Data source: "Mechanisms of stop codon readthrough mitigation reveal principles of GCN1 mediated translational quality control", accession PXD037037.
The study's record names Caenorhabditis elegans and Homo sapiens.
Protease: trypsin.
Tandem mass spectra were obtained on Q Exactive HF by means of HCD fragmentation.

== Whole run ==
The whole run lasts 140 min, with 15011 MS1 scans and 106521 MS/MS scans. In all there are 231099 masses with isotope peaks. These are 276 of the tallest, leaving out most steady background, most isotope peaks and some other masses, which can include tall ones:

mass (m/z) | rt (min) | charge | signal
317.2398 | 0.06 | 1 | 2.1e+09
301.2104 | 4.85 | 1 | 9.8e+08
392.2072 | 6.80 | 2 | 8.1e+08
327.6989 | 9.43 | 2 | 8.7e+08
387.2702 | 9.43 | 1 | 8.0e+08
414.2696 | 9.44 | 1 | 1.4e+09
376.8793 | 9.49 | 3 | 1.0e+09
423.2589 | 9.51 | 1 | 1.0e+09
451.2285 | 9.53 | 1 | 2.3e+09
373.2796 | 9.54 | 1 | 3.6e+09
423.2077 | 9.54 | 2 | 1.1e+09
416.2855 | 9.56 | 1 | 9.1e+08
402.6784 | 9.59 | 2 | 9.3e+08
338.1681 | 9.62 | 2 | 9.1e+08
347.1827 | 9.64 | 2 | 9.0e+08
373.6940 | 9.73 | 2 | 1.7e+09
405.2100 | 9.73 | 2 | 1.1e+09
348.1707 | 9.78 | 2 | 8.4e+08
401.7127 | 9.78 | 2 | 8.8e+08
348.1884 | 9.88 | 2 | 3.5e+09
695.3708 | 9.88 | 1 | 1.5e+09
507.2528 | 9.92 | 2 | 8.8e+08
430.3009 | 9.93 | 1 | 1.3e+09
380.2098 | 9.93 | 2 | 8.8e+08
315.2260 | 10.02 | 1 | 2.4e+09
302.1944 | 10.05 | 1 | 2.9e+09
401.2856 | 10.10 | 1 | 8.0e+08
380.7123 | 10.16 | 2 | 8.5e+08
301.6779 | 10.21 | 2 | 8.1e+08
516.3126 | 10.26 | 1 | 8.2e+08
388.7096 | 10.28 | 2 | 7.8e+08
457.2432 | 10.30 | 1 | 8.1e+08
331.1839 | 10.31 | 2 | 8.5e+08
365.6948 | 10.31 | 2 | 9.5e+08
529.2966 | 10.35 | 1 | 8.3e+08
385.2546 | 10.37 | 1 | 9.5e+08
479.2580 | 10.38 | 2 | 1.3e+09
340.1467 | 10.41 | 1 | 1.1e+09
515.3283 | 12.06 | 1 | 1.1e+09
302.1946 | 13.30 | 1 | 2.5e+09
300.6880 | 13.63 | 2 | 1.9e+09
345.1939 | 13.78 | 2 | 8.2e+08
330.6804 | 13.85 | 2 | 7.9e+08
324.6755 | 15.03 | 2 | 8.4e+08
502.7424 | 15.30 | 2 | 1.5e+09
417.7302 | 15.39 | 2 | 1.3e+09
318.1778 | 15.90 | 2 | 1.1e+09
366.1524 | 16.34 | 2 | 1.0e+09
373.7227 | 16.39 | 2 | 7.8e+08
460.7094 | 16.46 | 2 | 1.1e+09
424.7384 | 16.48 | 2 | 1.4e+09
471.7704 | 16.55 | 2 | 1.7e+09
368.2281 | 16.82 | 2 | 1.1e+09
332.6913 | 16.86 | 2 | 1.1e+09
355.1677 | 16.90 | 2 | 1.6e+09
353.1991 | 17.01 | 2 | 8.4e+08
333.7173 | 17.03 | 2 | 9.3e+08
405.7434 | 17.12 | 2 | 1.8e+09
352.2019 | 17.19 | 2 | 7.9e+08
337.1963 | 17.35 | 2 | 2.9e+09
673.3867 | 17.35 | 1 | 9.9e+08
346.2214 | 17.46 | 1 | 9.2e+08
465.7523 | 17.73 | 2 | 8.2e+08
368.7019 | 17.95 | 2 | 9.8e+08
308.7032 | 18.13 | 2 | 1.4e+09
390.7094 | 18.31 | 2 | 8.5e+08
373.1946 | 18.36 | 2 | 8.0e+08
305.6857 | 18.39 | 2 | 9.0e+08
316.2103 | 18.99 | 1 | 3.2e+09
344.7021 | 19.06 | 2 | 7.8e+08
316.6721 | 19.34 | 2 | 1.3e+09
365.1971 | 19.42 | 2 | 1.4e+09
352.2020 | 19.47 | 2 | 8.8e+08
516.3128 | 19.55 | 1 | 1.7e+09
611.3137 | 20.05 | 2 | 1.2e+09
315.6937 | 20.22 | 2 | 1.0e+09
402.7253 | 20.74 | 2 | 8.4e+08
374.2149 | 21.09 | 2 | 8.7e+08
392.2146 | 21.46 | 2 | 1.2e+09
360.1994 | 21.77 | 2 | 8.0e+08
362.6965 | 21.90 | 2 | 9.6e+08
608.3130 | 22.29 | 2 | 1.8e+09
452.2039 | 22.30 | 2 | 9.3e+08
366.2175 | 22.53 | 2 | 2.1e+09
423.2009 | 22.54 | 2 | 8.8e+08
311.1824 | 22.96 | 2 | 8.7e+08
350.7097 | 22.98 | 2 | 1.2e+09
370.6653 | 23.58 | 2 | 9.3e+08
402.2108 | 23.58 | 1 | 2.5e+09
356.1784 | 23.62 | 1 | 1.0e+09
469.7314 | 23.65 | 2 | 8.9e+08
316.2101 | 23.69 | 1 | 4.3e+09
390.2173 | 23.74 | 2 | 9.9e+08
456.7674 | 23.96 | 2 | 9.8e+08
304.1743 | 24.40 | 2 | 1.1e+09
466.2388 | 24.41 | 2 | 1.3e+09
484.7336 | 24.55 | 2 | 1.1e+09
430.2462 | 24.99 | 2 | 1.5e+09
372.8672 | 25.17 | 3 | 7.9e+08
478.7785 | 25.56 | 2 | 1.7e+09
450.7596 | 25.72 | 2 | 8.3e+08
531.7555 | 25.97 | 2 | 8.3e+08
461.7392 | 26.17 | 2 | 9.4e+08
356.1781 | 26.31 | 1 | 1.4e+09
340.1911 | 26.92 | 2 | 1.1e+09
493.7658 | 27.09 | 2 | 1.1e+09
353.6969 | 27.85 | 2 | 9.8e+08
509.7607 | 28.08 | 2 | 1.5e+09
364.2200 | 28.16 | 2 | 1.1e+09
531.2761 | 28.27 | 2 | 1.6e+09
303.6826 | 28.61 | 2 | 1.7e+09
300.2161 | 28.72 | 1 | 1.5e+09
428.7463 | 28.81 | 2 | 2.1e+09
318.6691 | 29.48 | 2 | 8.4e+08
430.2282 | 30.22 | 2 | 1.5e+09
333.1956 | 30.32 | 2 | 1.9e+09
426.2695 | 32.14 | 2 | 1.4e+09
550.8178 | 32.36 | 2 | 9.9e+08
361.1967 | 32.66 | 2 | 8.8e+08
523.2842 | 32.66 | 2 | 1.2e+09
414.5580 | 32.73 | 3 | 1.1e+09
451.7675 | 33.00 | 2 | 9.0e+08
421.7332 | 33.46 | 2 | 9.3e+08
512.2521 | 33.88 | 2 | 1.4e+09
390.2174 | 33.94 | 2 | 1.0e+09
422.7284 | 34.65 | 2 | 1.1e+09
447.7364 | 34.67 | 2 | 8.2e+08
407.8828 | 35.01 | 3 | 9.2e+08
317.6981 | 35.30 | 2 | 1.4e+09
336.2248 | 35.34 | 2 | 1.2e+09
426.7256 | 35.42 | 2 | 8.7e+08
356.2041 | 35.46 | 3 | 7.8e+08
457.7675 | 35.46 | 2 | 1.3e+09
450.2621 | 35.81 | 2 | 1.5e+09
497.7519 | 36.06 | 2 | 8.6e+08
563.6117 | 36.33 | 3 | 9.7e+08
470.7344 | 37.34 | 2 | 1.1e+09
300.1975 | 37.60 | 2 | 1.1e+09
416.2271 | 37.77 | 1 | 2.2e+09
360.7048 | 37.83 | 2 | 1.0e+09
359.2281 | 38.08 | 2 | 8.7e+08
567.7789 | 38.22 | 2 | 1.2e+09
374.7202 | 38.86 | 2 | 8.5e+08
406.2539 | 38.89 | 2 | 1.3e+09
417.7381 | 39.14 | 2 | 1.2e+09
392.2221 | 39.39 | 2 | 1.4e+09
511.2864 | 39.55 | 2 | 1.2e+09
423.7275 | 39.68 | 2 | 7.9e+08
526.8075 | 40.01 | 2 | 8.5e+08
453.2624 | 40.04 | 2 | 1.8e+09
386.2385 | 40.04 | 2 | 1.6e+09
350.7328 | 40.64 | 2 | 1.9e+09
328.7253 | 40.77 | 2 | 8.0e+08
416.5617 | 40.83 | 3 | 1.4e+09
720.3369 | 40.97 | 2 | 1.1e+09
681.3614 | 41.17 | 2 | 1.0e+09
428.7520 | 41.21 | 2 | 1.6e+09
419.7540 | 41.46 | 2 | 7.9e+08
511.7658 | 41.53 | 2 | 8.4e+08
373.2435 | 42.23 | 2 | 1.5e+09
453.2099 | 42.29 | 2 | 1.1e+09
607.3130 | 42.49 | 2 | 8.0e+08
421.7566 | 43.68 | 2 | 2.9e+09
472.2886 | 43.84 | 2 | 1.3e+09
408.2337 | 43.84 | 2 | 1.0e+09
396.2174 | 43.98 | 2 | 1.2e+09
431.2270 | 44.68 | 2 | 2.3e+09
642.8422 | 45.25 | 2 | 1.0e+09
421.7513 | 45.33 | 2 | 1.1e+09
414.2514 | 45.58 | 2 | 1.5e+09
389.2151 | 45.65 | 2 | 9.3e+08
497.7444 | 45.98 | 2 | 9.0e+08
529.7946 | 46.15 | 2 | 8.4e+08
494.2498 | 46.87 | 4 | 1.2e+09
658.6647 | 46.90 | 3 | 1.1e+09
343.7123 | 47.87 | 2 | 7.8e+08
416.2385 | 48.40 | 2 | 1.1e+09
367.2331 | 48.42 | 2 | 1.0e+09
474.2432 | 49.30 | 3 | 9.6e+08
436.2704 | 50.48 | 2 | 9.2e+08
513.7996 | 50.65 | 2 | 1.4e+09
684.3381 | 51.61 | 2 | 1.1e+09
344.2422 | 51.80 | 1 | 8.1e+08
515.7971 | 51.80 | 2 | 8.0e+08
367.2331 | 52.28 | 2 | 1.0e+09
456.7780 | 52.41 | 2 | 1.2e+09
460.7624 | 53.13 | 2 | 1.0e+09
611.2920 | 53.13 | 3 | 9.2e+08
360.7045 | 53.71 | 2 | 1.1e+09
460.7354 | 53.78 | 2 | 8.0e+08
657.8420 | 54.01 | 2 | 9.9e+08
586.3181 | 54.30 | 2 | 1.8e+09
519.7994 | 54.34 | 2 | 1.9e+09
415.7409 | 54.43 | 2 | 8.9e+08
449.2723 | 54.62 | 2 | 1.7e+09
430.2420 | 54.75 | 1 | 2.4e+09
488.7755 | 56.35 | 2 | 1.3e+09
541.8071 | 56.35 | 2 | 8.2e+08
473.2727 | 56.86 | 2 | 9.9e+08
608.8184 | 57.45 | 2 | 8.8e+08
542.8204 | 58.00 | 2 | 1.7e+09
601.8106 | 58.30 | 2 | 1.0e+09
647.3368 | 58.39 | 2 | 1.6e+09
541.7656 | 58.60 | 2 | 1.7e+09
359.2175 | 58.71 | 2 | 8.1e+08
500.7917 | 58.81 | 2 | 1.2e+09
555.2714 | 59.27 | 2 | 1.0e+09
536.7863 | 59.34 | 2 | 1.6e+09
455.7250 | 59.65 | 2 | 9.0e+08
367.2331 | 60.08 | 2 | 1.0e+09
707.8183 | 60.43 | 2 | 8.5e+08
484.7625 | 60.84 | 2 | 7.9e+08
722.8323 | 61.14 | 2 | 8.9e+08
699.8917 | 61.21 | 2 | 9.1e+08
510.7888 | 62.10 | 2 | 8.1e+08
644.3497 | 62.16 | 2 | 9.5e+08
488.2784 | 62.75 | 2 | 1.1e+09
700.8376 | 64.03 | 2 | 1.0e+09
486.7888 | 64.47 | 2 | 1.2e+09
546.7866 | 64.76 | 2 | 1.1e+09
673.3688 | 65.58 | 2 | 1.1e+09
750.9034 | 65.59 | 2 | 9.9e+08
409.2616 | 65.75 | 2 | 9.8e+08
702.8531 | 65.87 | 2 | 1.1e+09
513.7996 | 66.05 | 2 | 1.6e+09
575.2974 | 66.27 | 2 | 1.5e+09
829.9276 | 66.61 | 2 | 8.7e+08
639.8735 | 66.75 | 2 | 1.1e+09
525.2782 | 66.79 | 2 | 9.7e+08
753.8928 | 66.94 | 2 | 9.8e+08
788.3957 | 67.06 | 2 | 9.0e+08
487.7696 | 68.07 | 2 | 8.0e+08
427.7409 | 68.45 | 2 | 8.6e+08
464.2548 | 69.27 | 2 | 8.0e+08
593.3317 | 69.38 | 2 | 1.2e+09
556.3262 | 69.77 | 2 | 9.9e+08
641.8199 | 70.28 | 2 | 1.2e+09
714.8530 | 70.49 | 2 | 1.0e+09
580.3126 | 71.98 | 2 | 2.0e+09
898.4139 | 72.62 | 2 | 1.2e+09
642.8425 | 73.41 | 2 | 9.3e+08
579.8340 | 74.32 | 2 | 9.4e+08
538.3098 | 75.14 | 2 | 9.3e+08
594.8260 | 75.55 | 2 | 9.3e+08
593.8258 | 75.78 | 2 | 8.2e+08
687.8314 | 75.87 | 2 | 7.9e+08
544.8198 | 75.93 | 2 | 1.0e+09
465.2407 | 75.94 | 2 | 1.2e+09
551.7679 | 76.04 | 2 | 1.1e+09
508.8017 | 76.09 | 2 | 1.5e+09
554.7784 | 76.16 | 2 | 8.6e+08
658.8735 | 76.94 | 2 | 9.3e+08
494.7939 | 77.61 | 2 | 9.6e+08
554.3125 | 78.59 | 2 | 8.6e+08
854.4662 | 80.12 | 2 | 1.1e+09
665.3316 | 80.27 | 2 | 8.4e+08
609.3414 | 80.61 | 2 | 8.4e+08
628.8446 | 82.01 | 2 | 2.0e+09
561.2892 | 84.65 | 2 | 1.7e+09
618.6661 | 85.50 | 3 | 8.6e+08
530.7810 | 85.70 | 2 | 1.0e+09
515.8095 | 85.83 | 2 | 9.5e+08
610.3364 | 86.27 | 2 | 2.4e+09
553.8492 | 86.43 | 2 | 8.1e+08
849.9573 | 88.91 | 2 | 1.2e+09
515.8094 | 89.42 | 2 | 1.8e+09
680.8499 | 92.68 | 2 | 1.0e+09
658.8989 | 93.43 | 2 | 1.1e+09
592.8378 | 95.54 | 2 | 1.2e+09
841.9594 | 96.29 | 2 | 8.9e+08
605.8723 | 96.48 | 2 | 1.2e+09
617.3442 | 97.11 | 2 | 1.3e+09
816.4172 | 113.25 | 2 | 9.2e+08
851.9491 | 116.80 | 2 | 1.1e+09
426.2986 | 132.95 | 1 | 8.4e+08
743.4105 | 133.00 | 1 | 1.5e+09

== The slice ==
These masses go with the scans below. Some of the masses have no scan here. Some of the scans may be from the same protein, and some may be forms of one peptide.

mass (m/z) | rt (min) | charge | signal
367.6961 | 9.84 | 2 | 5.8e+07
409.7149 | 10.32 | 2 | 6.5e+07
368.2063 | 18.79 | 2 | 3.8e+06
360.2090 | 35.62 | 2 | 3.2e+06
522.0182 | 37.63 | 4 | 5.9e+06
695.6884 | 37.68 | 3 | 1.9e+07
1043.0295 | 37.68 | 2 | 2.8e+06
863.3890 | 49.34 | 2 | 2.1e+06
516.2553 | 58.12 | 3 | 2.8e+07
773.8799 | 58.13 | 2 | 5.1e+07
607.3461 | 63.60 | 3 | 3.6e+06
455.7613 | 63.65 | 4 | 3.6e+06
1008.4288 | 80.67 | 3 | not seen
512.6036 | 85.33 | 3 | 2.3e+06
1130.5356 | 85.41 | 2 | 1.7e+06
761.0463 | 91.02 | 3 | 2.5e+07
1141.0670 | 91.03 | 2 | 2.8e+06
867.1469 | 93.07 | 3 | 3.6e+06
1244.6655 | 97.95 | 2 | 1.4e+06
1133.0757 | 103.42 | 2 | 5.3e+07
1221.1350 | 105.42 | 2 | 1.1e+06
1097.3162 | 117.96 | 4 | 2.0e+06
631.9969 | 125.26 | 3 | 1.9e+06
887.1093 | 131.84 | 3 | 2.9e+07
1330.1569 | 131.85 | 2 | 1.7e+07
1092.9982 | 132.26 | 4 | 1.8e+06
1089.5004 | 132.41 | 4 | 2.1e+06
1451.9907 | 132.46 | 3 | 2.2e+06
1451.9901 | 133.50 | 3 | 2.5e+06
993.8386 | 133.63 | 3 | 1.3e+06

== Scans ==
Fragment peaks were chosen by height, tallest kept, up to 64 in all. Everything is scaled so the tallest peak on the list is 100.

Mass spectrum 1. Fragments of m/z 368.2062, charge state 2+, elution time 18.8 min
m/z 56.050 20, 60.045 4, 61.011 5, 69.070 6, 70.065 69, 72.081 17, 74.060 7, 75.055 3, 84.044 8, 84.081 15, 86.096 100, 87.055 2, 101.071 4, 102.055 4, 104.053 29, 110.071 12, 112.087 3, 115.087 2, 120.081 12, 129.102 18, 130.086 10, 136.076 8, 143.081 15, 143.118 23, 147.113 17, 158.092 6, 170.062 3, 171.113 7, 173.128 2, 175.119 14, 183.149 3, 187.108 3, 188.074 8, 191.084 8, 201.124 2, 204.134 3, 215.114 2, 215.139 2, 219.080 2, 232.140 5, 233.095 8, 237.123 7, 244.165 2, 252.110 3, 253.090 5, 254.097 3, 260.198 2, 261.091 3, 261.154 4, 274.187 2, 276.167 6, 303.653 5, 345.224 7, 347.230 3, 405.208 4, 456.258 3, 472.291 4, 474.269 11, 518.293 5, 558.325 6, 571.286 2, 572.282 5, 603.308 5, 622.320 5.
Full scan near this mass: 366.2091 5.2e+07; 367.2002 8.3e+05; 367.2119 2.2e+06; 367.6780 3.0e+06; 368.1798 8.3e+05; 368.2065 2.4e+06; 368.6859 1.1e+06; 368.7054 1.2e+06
Peak labels:
* 147.113 = y1
* 260.198 = y2
* 347.230 = y3
* 622.320 = y6
* 171.113 = b2
* 129.102 = y1-H2O
* 130.086 = y1-NH3
* 201.124 = y4-NH3^2+
* 558.325 = y6-CH4SO
* 571.286 = b6-H2O
* 143.118 = a2
* 60.045 = immonium S
* 84.081 = immonium K-NH3
* 86.096 = immonium L/I
* 104.053 = immonium M
Suggested sequence: IGM(+15.99)ASIK, high

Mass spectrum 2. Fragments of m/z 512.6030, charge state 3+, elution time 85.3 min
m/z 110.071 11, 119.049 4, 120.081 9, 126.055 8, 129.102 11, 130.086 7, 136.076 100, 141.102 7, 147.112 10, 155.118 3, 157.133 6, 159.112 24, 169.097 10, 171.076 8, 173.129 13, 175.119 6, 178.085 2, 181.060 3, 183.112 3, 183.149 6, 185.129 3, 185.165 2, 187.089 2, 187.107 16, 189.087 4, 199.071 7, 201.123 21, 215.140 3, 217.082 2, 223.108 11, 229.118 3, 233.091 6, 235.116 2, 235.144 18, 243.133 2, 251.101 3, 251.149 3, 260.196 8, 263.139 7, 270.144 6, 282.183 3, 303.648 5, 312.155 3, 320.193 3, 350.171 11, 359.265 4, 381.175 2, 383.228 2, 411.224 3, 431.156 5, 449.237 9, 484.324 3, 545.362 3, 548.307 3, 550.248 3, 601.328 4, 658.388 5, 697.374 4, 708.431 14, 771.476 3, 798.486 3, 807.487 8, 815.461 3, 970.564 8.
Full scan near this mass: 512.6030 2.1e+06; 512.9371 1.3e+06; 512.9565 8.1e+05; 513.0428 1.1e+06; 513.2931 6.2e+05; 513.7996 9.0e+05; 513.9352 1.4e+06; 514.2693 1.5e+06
Peak labels:
* 147.112 = y1
* 260.196 = y2
* 359.265 = y3
* 545.362 = y4
* 708.431 = y5
* 807.487 = y6
* 970.564 = y7
* 217.082 = b2
* 129.102 = y1-H2O
* 130.086 = y1-NH3
* 199.071 = b2-H2O
* 189.087 = a2
* 350.171 = int. YSV
* 449.237 = int. VYK(+58.01)
* 548.307 = int. VYK(+58.01)V
* 136.076 = immonium Y
Suggested sequence: ESYSVYVYK(+58.01)VLK, medium

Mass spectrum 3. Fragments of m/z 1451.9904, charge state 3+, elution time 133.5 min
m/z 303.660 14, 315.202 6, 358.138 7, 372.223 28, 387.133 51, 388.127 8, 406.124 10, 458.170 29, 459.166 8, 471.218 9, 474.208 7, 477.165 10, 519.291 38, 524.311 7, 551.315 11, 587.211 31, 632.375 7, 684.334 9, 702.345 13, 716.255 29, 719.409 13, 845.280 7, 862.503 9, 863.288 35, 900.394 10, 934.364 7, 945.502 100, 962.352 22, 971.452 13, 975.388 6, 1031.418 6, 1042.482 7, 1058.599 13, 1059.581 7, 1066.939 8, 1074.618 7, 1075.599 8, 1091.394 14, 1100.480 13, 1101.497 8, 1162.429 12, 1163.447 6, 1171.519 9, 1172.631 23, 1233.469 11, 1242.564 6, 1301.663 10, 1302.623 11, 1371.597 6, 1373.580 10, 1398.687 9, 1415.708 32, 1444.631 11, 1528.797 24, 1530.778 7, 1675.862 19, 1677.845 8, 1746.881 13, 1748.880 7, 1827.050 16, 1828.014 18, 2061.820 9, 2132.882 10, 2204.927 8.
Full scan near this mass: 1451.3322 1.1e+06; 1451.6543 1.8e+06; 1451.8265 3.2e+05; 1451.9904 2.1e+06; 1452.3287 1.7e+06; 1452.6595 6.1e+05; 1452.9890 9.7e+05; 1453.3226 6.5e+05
Peak labels:
* 315.202 = y3
* 372.223 = y4
* 519.291 = y5
* 632.375 = y6
* 719.409 = y7
* 945.502 = y9
* 1058.599 = y10
* 1172.631 = y11
* 1301.663 = y12
* 1415.708 = y13
* 1528.797 = y14
* 1675.862 = y15
* 1746.881 = y16
* 975.388 = b17^2+
* 2204.927 = b20
* 1398.687 = y13-NH3
* 387.133 = b3-NH3
* 458.170 = b4-NH3
* 587.211 = b5-NH3
* 716.255 = b6-NH3
* 358.138 = int. NEN
* 471.218 = int. LNEN
* 477.165 = int. M(+15.99)AEE
Suggested sequence: QQM(+15.99)AEEMVEAAGEDERELAAEMAAAFLNENLPESIFGAPK isolated at M+1, low / Q(+0.98)QM(+15.99)AEEMVEAAGEDERELAAEMAAAFLNENLPESIFGAPK, low
Deamidation and a 13C precursor both add about 1 Da.

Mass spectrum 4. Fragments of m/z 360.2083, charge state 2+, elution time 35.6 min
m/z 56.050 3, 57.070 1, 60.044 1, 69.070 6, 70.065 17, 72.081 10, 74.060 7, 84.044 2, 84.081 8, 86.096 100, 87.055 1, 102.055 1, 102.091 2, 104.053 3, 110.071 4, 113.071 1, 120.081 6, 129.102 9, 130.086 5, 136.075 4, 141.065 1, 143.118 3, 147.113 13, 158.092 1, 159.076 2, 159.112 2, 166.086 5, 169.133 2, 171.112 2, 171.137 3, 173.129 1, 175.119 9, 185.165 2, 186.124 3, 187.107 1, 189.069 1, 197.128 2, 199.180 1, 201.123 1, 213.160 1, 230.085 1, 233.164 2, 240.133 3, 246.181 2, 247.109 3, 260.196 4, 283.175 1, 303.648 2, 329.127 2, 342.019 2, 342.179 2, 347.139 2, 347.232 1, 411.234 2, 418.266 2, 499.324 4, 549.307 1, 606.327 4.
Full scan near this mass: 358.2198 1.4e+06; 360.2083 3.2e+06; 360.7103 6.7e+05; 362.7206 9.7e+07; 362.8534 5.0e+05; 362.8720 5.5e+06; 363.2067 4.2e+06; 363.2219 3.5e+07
Compared with scan 1, the neutral mass is about 16.00 Da lighter. Shared peaks include that scan's b2, y1, y2 and y3. Moved by the same mass: scan 1's y6 to 606.327.
Peak labels:
* 147.113 = y1
* 260.196 = y2
* 347.232 = y3
* 418.266 = y4
* 549.307 = y5
* 606.327 = y6
* 171.112 = b2
* 129.102 = y1-H2O
* 130.086 = y1-NH3
* 201.123 = y4-NH3^2+
* 143.118 = a2
* 141.065 = int. AS-H2O
* 159.076 = int. AS
* 189.069 = int. GM
* 347.139 = int. GMAS
* 60.044 = immonium S
* 84.081 = immonium K-NH3
* 86.096 = immonium L/I
* 104.053 = immonium M
Suggested sequence: IGMASIK, high

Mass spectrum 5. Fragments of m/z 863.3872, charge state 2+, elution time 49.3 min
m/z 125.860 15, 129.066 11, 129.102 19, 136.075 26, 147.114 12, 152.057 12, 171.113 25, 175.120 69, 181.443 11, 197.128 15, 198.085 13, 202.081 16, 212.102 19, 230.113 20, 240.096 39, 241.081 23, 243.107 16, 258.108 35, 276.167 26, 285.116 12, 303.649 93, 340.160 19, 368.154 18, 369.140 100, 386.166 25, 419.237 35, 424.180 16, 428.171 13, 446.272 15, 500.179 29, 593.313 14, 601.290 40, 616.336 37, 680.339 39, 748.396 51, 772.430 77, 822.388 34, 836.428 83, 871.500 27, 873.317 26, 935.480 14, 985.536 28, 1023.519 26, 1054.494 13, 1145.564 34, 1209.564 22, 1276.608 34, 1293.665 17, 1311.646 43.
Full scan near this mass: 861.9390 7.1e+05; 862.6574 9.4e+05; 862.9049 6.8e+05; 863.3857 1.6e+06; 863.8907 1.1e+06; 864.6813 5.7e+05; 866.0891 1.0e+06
Peak labels:
* 175.120 = y1
* 276.167 = y2
* 446.272 = y4
* 593.313 = y5
* 680.339 = y6
* 836.428 = y8
* 1209.564 = y11
* 258.108 = b2
* 386.166 = b3
* 616.336 = y6-CH4SO
* 772.430 = y8-CH4SO
* 871.500 = y9-CH4SO
* 985.536 = y10-CH4SO
* 1145.564 = y11-CH4SO
* 1276.608 = y12-CH4SO
* 240.096 = b2-H2O
* 241.081 = b2-NH3
* 368.154 = b3-H2O
* 369.140 = b3-NH3
* 500.179 = b4-NH3
* 873.317 = b7-NH3
* 230.113 = a2
* 171.113 = int. GL
Suggested sequence: QEQMC(+57.02)NVGVSM(+15.99)GLTR, high

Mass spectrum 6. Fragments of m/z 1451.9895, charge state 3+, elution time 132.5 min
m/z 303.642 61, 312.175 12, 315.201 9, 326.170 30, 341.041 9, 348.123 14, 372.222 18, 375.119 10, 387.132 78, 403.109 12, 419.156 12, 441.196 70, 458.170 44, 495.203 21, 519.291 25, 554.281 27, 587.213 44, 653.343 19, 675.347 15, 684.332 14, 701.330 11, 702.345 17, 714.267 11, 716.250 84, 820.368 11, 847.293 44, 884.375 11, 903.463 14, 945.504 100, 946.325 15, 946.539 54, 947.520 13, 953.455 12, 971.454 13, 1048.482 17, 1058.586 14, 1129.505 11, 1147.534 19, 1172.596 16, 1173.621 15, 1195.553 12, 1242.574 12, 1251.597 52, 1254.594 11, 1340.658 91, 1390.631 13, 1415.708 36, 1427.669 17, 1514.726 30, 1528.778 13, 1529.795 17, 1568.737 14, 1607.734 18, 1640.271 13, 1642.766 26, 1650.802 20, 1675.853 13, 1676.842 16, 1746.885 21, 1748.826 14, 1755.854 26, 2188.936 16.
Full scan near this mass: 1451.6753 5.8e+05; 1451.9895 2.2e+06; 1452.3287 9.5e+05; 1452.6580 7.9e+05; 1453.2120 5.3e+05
Peak labels:
* 315.201 = y3
* 372.222 = y4
* 519.291 = y5
* 945.504 = y9
* 1058.586 = y10
* 1173.621 = y11
* 1529.795 = y14
* 1676.842 = y15
* 387.132 = b3-NH3
* 458.170 = b4-NH3
* 587.213 = b5-NH3
* 716.250 = b6-NH3
* 847.293 = b7-NH3
* 326.170 = int. N(+0.98)LP
* 348.123 = int. M(+15.99)AE
Suggested sequence: QQM(+15.99)AEEMVEAAGEDERELAAEMAAAFLNEN(+0.98)LPESIFGAPK, low

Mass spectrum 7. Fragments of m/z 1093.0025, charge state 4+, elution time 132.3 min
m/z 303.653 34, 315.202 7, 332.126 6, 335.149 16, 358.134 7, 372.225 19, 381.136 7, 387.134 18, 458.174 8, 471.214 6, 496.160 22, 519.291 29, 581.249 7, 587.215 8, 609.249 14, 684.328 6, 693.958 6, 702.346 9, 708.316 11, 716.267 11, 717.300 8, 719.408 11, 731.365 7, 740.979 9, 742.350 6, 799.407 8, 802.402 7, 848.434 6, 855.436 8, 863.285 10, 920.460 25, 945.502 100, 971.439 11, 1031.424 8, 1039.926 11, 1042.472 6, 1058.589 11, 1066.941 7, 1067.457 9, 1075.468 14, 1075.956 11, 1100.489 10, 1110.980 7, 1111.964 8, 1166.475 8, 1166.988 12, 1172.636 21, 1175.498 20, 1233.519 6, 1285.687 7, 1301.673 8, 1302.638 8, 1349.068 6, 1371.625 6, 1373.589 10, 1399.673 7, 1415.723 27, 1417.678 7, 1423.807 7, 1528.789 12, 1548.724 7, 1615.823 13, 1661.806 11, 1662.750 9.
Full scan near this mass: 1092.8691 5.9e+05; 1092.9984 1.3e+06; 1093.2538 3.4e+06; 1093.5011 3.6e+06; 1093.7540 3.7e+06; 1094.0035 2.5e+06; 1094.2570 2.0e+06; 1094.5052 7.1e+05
Peak labels:
* 315.202 = y3
* 372.225 = y4
* 519.291 = y5
* 719.408 = y7
* 945.502 = y9
* 1058.589 = y10
* 1172.636 = y11
* 1301.673 = y12
* 1415.723 = y13
* 1528.789 = y14
* 1371.625 = y38^3+
* 1039.926 = b18^2+
* 1075.468 = b19^2+
* 1110.980 = b20^2+
* 1175.498 = b21^2+
* 387.134 = b3-NH3
* 458.174 = b4-NH3
* 587.215 = b5-NH3
* 716.267 = b6-NH3
* 863.285 = b7-NH3
* 1031.424 = b18-NH3^2+
* 1066.941 = b19-NH3^2+
* 1166.475 = b21-H2O^2+
* 1166.988 = b21-NH3^2+
* 332.126 = int. AEM
* 358.134 = int. NEN
Suggested sequence: QQM(+15.99)AEEM(+15.99)VEAAGEDERELAAEMAAAFLNENLPESIFGAPK, fairly high

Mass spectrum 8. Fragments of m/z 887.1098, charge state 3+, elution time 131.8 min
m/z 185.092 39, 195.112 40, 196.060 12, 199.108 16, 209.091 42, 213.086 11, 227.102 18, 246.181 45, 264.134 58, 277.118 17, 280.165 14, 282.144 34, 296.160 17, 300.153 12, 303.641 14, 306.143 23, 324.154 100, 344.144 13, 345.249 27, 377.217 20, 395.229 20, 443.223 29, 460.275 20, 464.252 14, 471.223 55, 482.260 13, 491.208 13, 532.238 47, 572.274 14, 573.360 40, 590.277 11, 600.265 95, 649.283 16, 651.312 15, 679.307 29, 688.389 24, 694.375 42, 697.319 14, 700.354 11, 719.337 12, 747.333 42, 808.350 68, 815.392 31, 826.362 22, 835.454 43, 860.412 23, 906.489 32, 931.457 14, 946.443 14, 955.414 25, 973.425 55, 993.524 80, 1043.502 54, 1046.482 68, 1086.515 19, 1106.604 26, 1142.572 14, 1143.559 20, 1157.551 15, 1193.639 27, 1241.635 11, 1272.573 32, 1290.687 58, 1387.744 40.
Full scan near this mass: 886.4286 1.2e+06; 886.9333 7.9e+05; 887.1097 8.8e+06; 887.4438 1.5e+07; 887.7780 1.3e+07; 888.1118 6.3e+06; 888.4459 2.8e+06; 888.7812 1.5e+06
Peak labels:
* 246.181 = y2
* 345.249 = y3
* 460.275 = y4
* 573.360 = y5
* 688.389 = y6
* 835.454 = y7
* 906.489 = y8
* 993.524 = y9
* 1106.604 = y10
* 1193.639 = y11
* 1290.687 = y12
* 1387.744 = y13
* 694.375 = y13^2+
* 227.102 = b2
* 324.154 = b3
* 697.319 = b6
* 826.362 = b7
* 973.425 = b8
* 1086.515 = b9
* 1157.551 = b10
* 1272.573 = b11
* 209.091 = b2-H2O
* 306.143 = b3-H2O
* 532.238 = b5-H2O
* 679.307 = b6-H2O
* 808.350 = b7-H2O
* 955.414 = b8-H2O
* 199.108 = a2
* 296.160 = a3
* 185.092 = int. PS
* 195.112 = int. PP
* 213.086 = int. DP
* 264.134 = int. PPS-H2O
* 277.118 = int. EF
* 282.144 = int. PPS
* 300.153 = int. IAD
* 344.144 = int. DLD
* 395.229 = int. PPSI
* 471.223 = int. PPEF
* 482.260 = int. PPSIS
* 600.265 = int. PPEFE
* 747.333 = int. PPEFEF
Suggested sequence: EPPPEFEFIADPPSISAFDLDVVK, high

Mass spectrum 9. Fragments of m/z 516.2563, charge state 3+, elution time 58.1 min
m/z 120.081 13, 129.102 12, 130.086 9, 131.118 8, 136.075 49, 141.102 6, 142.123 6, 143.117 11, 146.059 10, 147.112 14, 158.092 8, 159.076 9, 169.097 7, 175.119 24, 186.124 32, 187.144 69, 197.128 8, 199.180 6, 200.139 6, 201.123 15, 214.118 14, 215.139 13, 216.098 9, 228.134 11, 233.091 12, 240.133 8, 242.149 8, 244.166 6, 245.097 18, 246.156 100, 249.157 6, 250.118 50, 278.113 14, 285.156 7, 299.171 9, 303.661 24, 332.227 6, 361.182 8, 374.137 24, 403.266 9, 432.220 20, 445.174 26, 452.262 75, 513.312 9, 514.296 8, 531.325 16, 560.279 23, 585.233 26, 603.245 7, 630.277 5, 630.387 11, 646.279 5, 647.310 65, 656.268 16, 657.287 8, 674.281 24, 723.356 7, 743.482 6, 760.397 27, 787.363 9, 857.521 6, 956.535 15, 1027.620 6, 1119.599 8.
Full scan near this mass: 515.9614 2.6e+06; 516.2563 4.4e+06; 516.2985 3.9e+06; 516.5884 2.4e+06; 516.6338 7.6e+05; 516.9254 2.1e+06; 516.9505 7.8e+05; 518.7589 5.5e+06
Peak labels:
* 175.119 = y1
* 246.156 = y2
* 361.182 = y3
* 432.220 = y4
* 560.279 = y5
* 647.310 = y6
* 760.397 = y7
* 245.097 = b2
* 374.137 = b3
* 445.174 = b4
* 603.245 = b6
* 674.281 = b7
* 787.363 = b8
* 158.092 = y1-NH3
* 630.277 = y6-NH3
* 585.233 = b6-H2O
* 656.268 = b7-H2O
Suggested sequence: PM(+15.99)EAASAILSQADAR, high

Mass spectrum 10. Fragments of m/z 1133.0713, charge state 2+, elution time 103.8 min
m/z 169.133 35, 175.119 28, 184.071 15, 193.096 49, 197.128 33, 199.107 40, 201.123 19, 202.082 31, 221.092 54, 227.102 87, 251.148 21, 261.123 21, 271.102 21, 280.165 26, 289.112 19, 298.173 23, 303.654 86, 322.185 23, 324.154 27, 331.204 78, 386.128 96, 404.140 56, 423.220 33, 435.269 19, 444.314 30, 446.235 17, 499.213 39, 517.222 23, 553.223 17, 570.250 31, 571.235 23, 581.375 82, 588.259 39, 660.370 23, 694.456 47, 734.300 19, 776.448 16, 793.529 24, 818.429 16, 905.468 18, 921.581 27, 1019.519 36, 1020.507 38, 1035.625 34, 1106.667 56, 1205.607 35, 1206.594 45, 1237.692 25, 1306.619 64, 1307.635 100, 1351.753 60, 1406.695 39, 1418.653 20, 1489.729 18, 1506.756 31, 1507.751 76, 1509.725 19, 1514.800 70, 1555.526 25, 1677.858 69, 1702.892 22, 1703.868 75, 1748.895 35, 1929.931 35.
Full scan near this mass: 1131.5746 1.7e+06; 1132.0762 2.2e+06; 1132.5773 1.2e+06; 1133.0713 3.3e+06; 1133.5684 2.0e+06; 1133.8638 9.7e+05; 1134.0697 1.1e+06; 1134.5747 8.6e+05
Peak labels:
* 444.314 = y4
* 581.375 = y5
* 694.456 = y6
* 793.529 = y7
* 921.581 = y9
* 1035.625 = y10
* 1106.667 = y11
* 1237.692 = y12
* 1351.753 = y13
* 1514.800 = y14
* 1677.858 = y15
* 1748.895 = y16
* 404.140 = b4
* 517.222 = b5
* 588.259 = b6
* 386.128 = b4-H2O
* 499.213 = b5-H2O
* 570.250 = b6-H2O
* 571.235 = b6-NH3
* 734.300 = b7-NH3
* 289.112 = a3
* 322.185 = int. HLA
* 435.269 = int. IHLA
Suggested sequence: DSNSLAYYNMANGAVIHLALK, high

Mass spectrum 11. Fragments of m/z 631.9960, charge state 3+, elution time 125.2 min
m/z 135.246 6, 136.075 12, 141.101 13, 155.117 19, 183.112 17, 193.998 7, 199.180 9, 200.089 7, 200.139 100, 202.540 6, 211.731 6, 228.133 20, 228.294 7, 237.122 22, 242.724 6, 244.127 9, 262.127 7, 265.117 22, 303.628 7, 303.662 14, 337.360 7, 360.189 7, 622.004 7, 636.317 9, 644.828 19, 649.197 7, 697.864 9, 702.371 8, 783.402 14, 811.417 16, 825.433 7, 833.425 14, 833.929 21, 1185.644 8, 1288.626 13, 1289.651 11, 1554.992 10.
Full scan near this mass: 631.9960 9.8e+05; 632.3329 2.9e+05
Peak labels:
* 1289.651 = y11
* 833.929 = y14^2+
* 228.133 = b2
* 783.402 = b13^2+
* 636.317 = y11-H2O^2+
* 200.139 = a2
* 136.075 = immonium Y
Suggested sequence: INYTINIM(+15.99)ELKTN(+0.98)GPR, very low / INYTIN(+0.98)IM(+15.99)ELKTNGPR, very low
Positional isomers that this scan does not fully resolve.

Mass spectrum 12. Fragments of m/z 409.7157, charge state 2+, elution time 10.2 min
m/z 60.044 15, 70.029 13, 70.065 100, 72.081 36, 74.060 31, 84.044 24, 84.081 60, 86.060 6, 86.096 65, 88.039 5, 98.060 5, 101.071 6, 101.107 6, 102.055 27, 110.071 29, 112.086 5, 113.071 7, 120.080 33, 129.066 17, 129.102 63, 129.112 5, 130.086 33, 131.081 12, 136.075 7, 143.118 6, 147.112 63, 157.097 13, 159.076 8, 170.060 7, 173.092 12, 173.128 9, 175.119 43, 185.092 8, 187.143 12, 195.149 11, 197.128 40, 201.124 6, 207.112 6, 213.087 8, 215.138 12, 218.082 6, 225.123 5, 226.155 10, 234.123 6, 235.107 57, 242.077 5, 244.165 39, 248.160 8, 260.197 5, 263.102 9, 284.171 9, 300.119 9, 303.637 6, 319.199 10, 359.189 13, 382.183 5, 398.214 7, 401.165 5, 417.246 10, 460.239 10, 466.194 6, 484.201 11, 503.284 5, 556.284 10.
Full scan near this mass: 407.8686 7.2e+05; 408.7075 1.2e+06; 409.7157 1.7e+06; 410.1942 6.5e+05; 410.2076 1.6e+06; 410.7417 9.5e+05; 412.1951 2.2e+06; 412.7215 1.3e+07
Peak labels:
* 147.112 = y1
* 159.076 = b2
* 359.189 = b4
* 460.239 = b5
* 129.102 = y1-H2O
* 130.086 = y1-NH3
* 131.081 = a2
* 70.065 = immonium P
* 72.081 = immonium V
* 74.060 = immonium T
* 84.081 = immonium K-NH3
* 88.039 = immonium D
* 101.107 = immonium K
Suggested sequence: GTTVTPDK, low

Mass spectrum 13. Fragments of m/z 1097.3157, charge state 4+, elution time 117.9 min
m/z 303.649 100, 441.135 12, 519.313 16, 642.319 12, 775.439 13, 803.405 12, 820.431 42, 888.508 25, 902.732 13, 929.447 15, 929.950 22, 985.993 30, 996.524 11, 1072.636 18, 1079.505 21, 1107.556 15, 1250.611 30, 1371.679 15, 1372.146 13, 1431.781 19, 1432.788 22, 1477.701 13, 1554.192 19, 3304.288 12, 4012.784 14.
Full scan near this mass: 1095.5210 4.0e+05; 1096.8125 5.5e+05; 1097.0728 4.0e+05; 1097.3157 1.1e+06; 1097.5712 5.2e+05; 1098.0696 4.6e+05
Peak labels: none
Suggested sequence: unassigned

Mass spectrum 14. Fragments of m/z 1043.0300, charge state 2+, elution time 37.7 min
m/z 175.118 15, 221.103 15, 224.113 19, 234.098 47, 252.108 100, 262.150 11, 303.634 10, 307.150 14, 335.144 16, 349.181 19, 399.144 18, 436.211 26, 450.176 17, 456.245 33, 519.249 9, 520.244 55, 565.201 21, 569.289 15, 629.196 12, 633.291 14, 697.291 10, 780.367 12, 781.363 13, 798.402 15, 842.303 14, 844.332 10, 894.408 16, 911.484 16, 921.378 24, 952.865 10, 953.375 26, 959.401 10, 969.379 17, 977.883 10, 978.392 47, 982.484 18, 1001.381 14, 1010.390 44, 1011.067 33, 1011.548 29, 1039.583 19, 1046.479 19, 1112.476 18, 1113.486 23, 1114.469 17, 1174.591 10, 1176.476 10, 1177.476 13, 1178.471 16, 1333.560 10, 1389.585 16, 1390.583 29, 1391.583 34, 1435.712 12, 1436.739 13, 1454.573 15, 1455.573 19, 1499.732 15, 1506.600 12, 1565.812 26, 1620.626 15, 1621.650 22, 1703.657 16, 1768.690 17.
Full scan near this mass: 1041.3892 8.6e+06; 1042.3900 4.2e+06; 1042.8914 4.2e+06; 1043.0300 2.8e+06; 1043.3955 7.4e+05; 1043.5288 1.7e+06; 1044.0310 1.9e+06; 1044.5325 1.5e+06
Peak labels:
* 520.244 = y4
* 1046.479 = y9
* 1174.591 = y10
* 1499.732 = y13
* 798.402 = b7
* 911.484 = b8
* 1039.583 = b9
* 1565.812 = b14
* 456.245 = y4-CH4SO
* 982.484 = y9-CH4SO
* 569.289 = b5-NH3
* 781.363 = b7-NH3
Suggested sequence: KLETNPDIKPSNVEPM(+15.99)EK, fairly high

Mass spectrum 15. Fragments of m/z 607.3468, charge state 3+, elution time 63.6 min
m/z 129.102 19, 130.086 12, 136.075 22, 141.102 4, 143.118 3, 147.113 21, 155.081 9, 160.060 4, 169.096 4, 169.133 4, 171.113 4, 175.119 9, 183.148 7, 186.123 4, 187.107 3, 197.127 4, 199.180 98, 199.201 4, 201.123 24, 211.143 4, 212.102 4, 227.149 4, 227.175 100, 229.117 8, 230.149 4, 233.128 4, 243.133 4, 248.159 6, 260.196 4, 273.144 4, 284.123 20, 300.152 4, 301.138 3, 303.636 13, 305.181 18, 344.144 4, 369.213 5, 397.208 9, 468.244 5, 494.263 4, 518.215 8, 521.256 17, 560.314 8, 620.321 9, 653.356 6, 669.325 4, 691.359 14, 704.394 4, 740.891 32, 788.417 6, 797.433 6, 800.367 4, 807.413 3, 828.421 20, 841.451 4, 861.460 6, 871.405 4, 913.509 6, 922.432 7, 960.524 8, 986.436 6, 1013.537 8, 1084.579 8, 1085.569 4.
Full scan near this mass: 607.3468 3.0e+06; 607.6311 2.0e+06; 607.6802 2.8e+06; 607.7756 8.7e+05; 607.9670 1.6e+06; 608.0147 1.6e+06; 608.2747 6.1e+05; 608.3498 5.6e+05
Peak labels:
* 147.113 = y1
* 248.159 = y2
* 305.181 = y3
* 521.256 = y5
* 620.321 = y6
* 691.359 = y7
* 828.421 = y8
* 1013.537 = y9
* 1084.579 = y10
* 740.891 = y14^2+
* 494.263 = y14^3+
* 797.433 = y15^2+
* 227.175 = b2
* 129.102 = y1-H2O
* 130.086 = y1-NH3
* 230.149 = y2-H2O
* 199.180 = a2
* 143.118 = int. AV-CO
* 155.081 = int. PG
* 169.096 = int. VS-H2O
* 171.113 = int. AV
* 183.148 = int. LP-CO
* 187.107 = int. VS
* 211.143 = int. LP
* 243.133 = int. EL
* 284.123 = int. PGE
* 397.208 = int. LPGE
* 468.244 = int. PGELA
* 653.356 = int. PGELAK(+57.02)
Suggested sequence: LLLPGELAK(+57.02)HAVSEGTK, fairly high

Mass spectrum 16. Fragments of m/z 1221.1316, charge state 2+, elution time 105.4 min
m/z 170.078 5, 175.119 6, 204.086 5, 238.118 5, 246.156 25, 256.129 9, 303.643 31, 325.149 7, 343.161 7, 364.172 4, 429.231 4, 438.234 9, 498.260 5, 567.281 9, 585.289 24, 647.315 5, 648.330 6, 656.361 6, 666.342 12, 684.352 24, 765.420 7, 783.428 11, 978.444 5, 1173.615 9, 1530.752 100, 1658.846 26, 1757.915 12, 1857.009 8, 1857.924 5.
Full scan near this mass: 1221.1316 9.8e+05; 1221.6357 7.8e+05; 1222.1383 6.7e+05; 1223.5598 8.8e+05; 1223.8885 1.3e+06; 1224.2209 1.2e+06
Relative to scan 9, the neutral mass is about 894.50 Da heavier. The peaks in common include that scan's y1, y2 and y6.
Peak labels:
* 175.119 = y1
* 246.156 = y2
* 647.315 = y6
* 1173.615 = y12
* 1530.752 = y15
* 1658.846 = y16
* 1757.915 = y17
* 1857.009 = y18
* 256.129 = b3
* 343.161 = b4
* 585.289 = b6
* 684.352 = b7
* 783.428 = b8
* 238.118 = b3-H2O
* 325.149 = b4-H2O
* 438.234 = b5-H2O
* 567.281 = b6-H2O
* 666.342 = b7-H2O
* 765.420 = b8-H2O
* 656.361 = a7
* 498.260 = int. PASIE
Suggested sequence: SPASIEVVKPMEAASAILSQADAR, fairly high

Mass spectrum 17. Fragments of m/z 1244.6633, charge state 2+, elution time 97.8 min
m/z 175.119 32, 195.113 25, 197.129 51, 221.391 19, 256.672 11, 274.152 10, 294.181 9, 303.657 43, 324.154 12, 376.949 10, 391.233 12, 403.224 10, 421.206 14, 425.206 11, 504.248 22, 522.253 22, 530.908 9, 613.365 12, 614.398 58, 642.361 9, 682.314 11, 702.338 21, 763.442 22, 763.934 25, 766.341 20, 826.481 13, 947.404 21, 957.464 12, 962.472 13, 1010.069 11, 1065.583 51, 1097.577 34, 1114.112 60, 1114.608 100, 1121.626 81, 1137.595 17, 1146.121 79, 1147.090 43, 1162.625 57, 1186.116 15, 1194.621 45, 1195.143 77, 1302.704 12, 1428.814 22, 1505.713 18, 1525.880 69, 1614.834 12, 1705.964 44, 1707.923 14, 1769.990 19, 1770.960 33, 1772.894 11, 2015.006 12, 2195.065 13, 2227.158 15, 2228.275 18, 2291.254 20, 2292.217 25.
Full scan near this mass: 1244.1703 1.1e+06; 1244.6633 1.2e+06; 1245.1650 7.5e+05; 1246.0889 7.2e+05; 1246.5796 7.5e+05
Peak labels:
* 175.119 = y1
* 614.398 = y5
* 826.481 = y7
* 1121.626 = y10
* 1428.814 = y13
* 1525.880 = y14
* 763.442 = y14^2+
* 1769.990 = y16
* 1097.577 = y20^2+
* 2291.254 = y21
* 1146.121 = y21^2+
* 1194.621 = y22^2+
* 197.129 = b2
* 294.181 = b3
* 391.233 = b4
* 962.472 = b9
* 1705.964 = y16-CH4SO
* 1065.583 = y20-CH4SO^2+
* 1114.112 = y21-CH4SO^2+
* 1137.595 = y21-NH3^2+
* 1186.116 = y22-NH3^2+
* 1302.704 = b13-CH4SO
* 324.154 = int. PPE
* 421.206 = int. PPPE
* 425.206 = int. PPET
* 522.253 = int. PPPET
* 1114.608 = y21-CH4SO^2+ M+1
Suggested sequence: VPPPPETPM(+15.99)PPPLPPTPDQVIVR isolated at M+1, high

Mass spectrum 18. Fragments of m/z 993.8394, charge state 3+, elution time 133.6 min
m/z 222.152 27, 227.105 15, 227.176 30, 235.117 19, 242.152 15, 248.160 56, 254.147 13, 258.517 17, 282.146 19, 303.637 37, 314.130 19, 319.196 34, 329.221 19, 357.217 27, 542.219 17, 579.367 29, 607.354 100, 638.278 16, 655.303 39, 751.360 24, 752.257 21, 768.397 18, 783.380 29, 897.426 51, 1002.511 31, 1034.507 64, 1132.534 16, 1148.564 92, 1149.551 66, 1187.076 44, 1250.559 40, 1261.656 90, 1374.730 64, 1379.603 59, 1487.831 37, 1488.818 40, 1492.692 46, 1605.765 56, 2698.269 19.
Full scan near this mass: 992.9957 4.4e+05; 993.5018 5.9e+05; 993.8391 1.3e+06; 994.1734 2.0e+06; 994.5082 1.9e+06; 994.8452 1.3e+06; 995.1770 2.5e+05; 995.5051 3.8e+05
Peak labels: none
Suggested sequence: not identified

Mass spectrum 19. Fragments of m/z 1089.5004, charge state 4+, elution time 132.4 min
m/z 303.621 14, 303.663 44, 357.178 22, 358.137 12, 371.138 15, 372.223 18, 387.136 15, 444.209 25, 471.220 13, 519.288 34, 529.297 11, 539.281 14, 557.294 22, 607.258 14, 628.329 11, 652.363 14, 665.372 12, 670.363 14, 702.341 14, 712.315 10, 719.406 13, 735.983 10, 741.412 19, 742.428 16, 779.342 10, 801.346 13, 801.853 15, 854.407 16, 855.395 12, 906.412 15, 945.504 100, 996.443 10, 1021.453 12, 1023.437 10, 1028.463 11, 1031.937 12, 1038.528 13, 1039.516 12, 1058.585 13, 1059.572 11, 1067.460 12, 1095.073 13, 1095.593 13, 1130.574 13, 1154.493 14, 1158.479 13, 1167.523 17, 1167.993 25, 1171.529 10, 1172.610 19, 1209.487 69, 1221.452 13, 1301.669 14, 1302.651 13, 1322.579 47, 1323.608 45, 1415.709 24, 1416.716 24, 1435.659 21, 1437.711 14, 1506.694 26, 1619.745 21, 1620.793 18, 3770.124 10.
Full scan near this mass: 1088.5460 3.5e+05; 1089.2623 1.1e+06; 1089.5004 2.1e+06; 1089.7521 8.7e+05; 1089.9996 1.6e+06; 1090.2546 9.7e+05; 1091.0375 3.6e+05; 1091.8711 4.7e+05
Peak labels:
* 372.223 = y4
* 519.288 = y5
* 719.406 = y7
* 945.504 = y9
* 1058.585 = y10
* 1301.669 = y12
* 1415.709 = y13
* 1031.937 = b18^2+
* 1067.460 = b19^2+
* 371.138 = b3-NH3
* 1158.479 = b21-H2O^2+
* 357.178 = int. LNE
* 358.137 = int. NEN
* 471.220 = int. LNEN
* 1416.716 = y13 M+1
Suggested sequence: QQMAEEM(+15.99)VEAAGEDERELAAEMAAAFLNENLPESIFGAPK isolated at M+2, low / QQM(+15.99)AEEMVEAAGEDERELAAEMAAAFLNENLPESIFGAPK isolated at M+2, very low / QQM(+15.99)AEEMVEAAGEDERELAAEMAAAFLN(+0.98)ENLPESIFGAPK isolated at M+1, very low / Q(+0.98)QM(+15.99)AEEMVEAAGEDERELAAEMAAAFLNENLPESIFGAPK isolated at M+1, very low

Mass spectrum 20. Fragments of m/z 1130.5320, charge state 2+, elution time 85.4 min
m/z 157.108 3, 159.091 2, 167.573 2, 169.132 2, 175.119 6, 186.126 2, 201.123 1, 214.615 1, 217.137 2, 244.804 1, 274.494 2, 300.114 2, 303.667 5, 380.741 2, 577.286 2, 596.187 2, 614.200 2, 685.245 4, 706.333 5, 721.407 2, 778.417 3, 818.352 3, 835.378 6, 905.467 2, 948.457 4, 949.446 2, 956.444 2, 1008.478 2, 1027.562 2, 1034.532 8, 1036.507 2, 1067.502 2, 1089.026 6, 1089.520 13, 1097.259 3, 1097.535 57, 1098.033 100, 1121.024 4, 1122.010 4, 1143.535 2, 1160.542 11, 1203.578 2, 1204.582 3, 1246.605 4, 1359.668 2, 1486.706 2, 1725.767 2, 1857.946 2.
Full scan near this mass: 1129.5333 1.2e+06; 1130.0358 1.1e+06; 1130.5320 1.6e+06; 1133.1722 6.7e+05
Peak labels:
* 175.119 = y1
* 721.407 = y6
* 577.286 = b4
* 706.333 = b5
* 835.378 = b6
* 948.457 = b7
* 1160.542 = b9
* 157.108 = y1-H2O
* 1034.532 = y9-CH4SO
* 1246.605 = y11-CH4SO
* 300.114 = b2-NH3
* 818.352 = b6-NH3
* 1097.535 = p-CH4SO^2+
* 1121.024 = p-NH3^2+
* 1098.033 = p-CH4SO^2+ M+1
Suggested sequence: RC(+57.02)FIEEIPDETM(+15.99)VIGNYR isolated at M+2, fairly high

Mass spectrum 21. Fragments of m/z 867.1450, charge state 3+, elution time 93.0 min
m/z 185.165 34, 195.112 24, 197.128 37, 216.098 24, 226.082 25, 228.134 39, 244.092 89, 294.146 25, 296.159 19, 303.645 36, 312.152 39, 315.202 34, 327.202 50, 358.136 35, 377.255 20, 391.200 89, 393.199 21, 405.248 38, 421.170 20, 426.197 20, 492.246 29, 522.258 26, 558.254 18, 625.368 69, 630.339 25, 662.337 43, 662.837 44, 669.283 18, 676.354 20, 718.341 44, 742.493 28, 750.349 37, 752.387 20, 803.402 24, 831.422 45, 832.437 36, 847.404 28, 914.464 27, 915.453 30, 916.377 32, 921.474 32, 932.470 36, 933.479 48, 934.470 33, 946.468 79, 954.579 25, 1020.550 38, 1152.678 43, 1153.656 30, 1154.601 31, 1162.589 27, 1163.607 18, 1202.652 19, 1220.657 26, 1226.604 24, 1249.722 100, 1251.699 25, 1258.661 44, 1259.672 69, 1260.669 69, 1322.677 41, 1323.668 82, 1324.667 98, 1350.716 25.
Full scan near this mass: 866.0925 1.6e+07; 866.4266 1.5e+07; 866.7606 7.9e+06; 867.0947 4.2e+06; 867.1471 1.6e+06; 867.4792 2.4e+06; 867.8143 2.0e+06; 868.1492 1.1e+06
Peak labels:
* 742.493 = y6
* 954.579 = y8
* 1152.678 = y10
* 1249.722 = y11
* 625.368 = y11^2+
* 197.128 = b2
* 946.468 = b9
* 1350.716 = b13
Suggested sequence: VPPPPETPMPPPLPPTPDQVIVRK, fairly high
Further peaks fit a co-eluting peptide: NENPVDYTVQIPPSTTYAITPM(+15.99)K, 3+, precursor 865.76. Ions: b2 244.092, y2 294.146, b3 358.136, y3 391.200, y4 492.246, b6 669.283, y12 1322.677

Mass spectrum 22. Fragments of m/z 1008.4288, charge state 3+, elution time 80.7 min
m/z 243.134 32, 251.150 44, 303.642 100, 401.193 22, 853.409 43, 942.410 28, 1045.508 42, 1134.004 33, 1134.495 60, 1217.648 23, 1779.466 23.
Peak labels:
* 303.642 = y5^2+
* 243.134 = b2
Suggested sequence: IEYSAN(+0.98)ISSSYYGFYGFSYTDESNEK isolated at M+1, very low / IEYSANISSSYYGFYGFSYTDESN(+0.98)EK isolated at M+1, very low

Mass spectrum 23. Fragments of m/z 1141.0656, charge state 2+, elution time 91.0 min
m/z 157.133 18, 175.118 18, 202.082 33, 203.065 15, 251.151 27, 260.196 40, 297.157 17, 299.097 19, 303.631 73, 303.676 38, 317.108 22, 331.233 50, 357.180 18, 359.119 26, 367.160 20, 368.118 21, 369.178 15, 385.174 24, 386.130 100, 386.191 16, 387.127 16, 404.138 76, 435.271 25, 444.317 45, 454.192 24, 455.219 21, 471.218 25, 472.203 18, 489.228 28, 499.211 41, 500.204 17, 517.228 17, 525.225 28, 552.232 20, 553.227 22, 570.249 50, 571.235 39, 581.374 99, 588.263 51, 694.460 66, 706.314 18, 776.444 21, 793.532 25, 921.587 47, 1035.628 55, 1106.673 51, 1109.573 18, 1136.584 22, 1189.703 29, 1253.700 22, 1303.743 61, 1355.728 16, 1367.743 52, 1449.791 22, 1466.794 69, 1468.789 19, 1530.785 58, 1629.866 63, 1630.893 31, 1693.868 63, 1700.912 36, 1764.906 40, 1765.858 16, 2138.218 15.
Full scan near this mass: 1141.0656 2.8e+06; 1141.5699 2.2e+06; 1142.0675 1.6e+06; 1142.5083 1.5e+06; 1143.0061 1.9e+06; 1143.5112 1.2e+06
Compared with scan 10, this peptide measures about 15.99 Da heavier. The peaks in common include that scan's b6, y4, y5, y6, y7, y9, y10 and y11. Shifted by that mass: that scan's y12 to 1253.700, y13 to 1367.743, y15 to 1693.868, y16 to 1764.906.
Peak labels:
* 260.196 = y2
* 331.233 = y3
* 444.317 = y4
* 581.374 = y5
* 694.460 = y6
* 793.532 = y7
* 921.587 = y9
* 1035.628 = y10
* 1106.673 = y11
* 1253.700 = y12
* 1367.743 = y13
* 1693.868 = y15
* 1764.906 = y16
* 203.065 = b2
* 317.108 = b3
* 404.138 = b4
* 517.228 = b5
* 588.263 = b6
* 1189.703 = y12-CH4SO
* 1303.743 = y13-CH4SO
* 1629.866 = y15-CH4SO
* 1700.912 = y16-CH4SO
* 299.097 = b3-H2O
* 386.130 = b4-H2O
* 499.211 = b5-H2O
* 500.204 = b5-NH3
* 570.249 = b6-H2O
* 571.235 = b6-NH3
* 489.228 = a5
* 202.082 = int. SN
* 251.151 = int. IH
* 435.271 = int. IHLA
Suggested sequence: DSNSLAYYNM(+15.99)ANGAVIHLALK, high

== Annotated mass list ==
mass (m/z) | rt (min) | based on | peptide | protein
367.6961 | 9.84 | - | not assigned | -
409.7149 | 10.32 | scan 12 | GTTVTPDK (only a guess) | ADRM1, if the peptide is right
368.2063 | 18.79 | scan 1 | IGM(+15.99)ASIK | SLC27A2
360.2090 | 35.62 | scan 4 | IGMASIK | SLC27A2
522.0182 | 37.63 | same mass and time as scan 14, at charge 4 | KLETNPDIKPSNVEPM(+15.99)EK | GNL3
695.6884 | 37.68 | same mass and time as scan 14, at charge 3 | KLETNPDIKPSNVEPM(+15.99)EK | GNL3
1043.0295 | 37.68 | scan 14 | KLETNPDIKPSNVEPM(+15.99)EK | GNL3
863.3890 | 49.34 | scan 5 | QEQMC(+57.02)NVGVSM(+15.99)GLTR | GNL3
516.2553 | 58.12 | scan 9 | PM(+15.99)EAASAILSQADAR | GNL3
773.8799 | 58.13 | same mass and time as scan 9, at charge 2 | PM(+15.99)EAASAILSQADAR | GNL3
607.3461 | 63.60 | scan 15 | LLLPGELAK(+57.02)HAVSEGTK | H2BC5 (or a close relative)
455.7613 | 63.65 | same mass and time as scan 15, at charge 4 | LLLPGELAK(+57.02)HAVSEGTK | H2BC5 (or a close relative)
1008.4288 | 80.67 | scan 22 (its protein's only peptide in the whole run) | IEYSAN(+0.98)ISSSYYGFYGFSYTDESNEK isolated at M+1 (only a guess) | LNPEP, if the peptide is right (rests on one peptide)
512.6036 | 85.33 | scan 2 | ESYSVYVYK(+58.01)VLK (uncertain) | H2BC5 (or a close relative), if the peptide is right
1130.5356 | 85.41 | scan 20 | RC(+57.02)FIEEIPDETM(+15.99)VIGNYR isolated at M+2 | TMED4
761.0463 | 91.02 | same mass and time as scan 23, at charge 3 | DSNSLAYYNM(+15.99)ANGAVIHLALK | SF3A1
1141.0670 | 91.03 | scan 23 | DSNSLAYYNM(+15.99)ANGAVIHLALK | SF3A1
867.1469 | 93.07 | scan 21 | VPPPPETPMPPPLPPTPDQVIVRK | SF3A1
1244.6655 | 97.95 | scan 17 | VPPPPETPM(+15.99)PPPLPPTPDQVIVR isolated at M+1 | SF3A1
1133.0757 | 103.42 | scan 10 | DSNSLAYYNMANGAVIHLALK | SF3A1
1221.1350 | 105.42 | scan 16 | SPASIEVVKPMEAASAILSQADAR | GNL3
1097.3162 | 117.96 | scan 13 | not assigned | -
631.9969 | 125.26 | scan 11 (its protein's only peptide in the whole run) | INYTINIM(+15.99)ELKTN(+0.98)GPR (only a guess) | GRIA2, if the peptide is right (rests on one peptide)
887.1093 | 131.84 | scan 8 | EPPPEFEFIADPPSISAFDLDVVK | SF3A1
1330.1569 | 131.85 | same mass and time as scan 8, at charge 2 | EPPPEFEFIADPPSISAFDLDVVK | SF3A1
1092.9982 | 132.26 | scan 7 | QQM(+15.99)AEEM(+15.99)VEAAGEDERELAAEMAAAFLNENLPESIFGAPK | SF3B3
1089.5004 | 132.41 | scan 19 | QQMAEEM(+15.99)VEAAGEDERELAAEMAAAFLNENLPESIFGAPK isolated at M+2 (modification uncertain) | SF3B3
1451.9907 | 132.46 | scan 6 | QQM(+15.99)AEEMVEAAGEDERELAAEMAAAFLNEN(+0.98)LPESIFGAPK (uncertain) | SF3B3, if the peptide is right
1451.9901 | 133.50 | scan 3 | QQM(+15.99)AEEMVEAAGEDERELAAEMAAAFLNENLPESIFGAPK isolated at M+1 (uncertain) | SF3B3
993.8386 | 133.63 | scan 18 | not assigned | -

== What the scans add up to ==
- Scans 5, 9, 14 and 16: 4 peptides of Guanine nucleotide-binding protein-like 3 (GNL3, Q9BVP2, Homo sapiens). These scans cover residues 91-108, 276-290 and 324-347 of its 549 residues.
- Scans 8, 10, 17, 21 and 23: 4 peptides of Splicing factor 3A subunit 1 (SF3A1, Q15459, Homo sapiens). These scans cover residues 145-168, 368-391 and 766-786 of its 793 residues.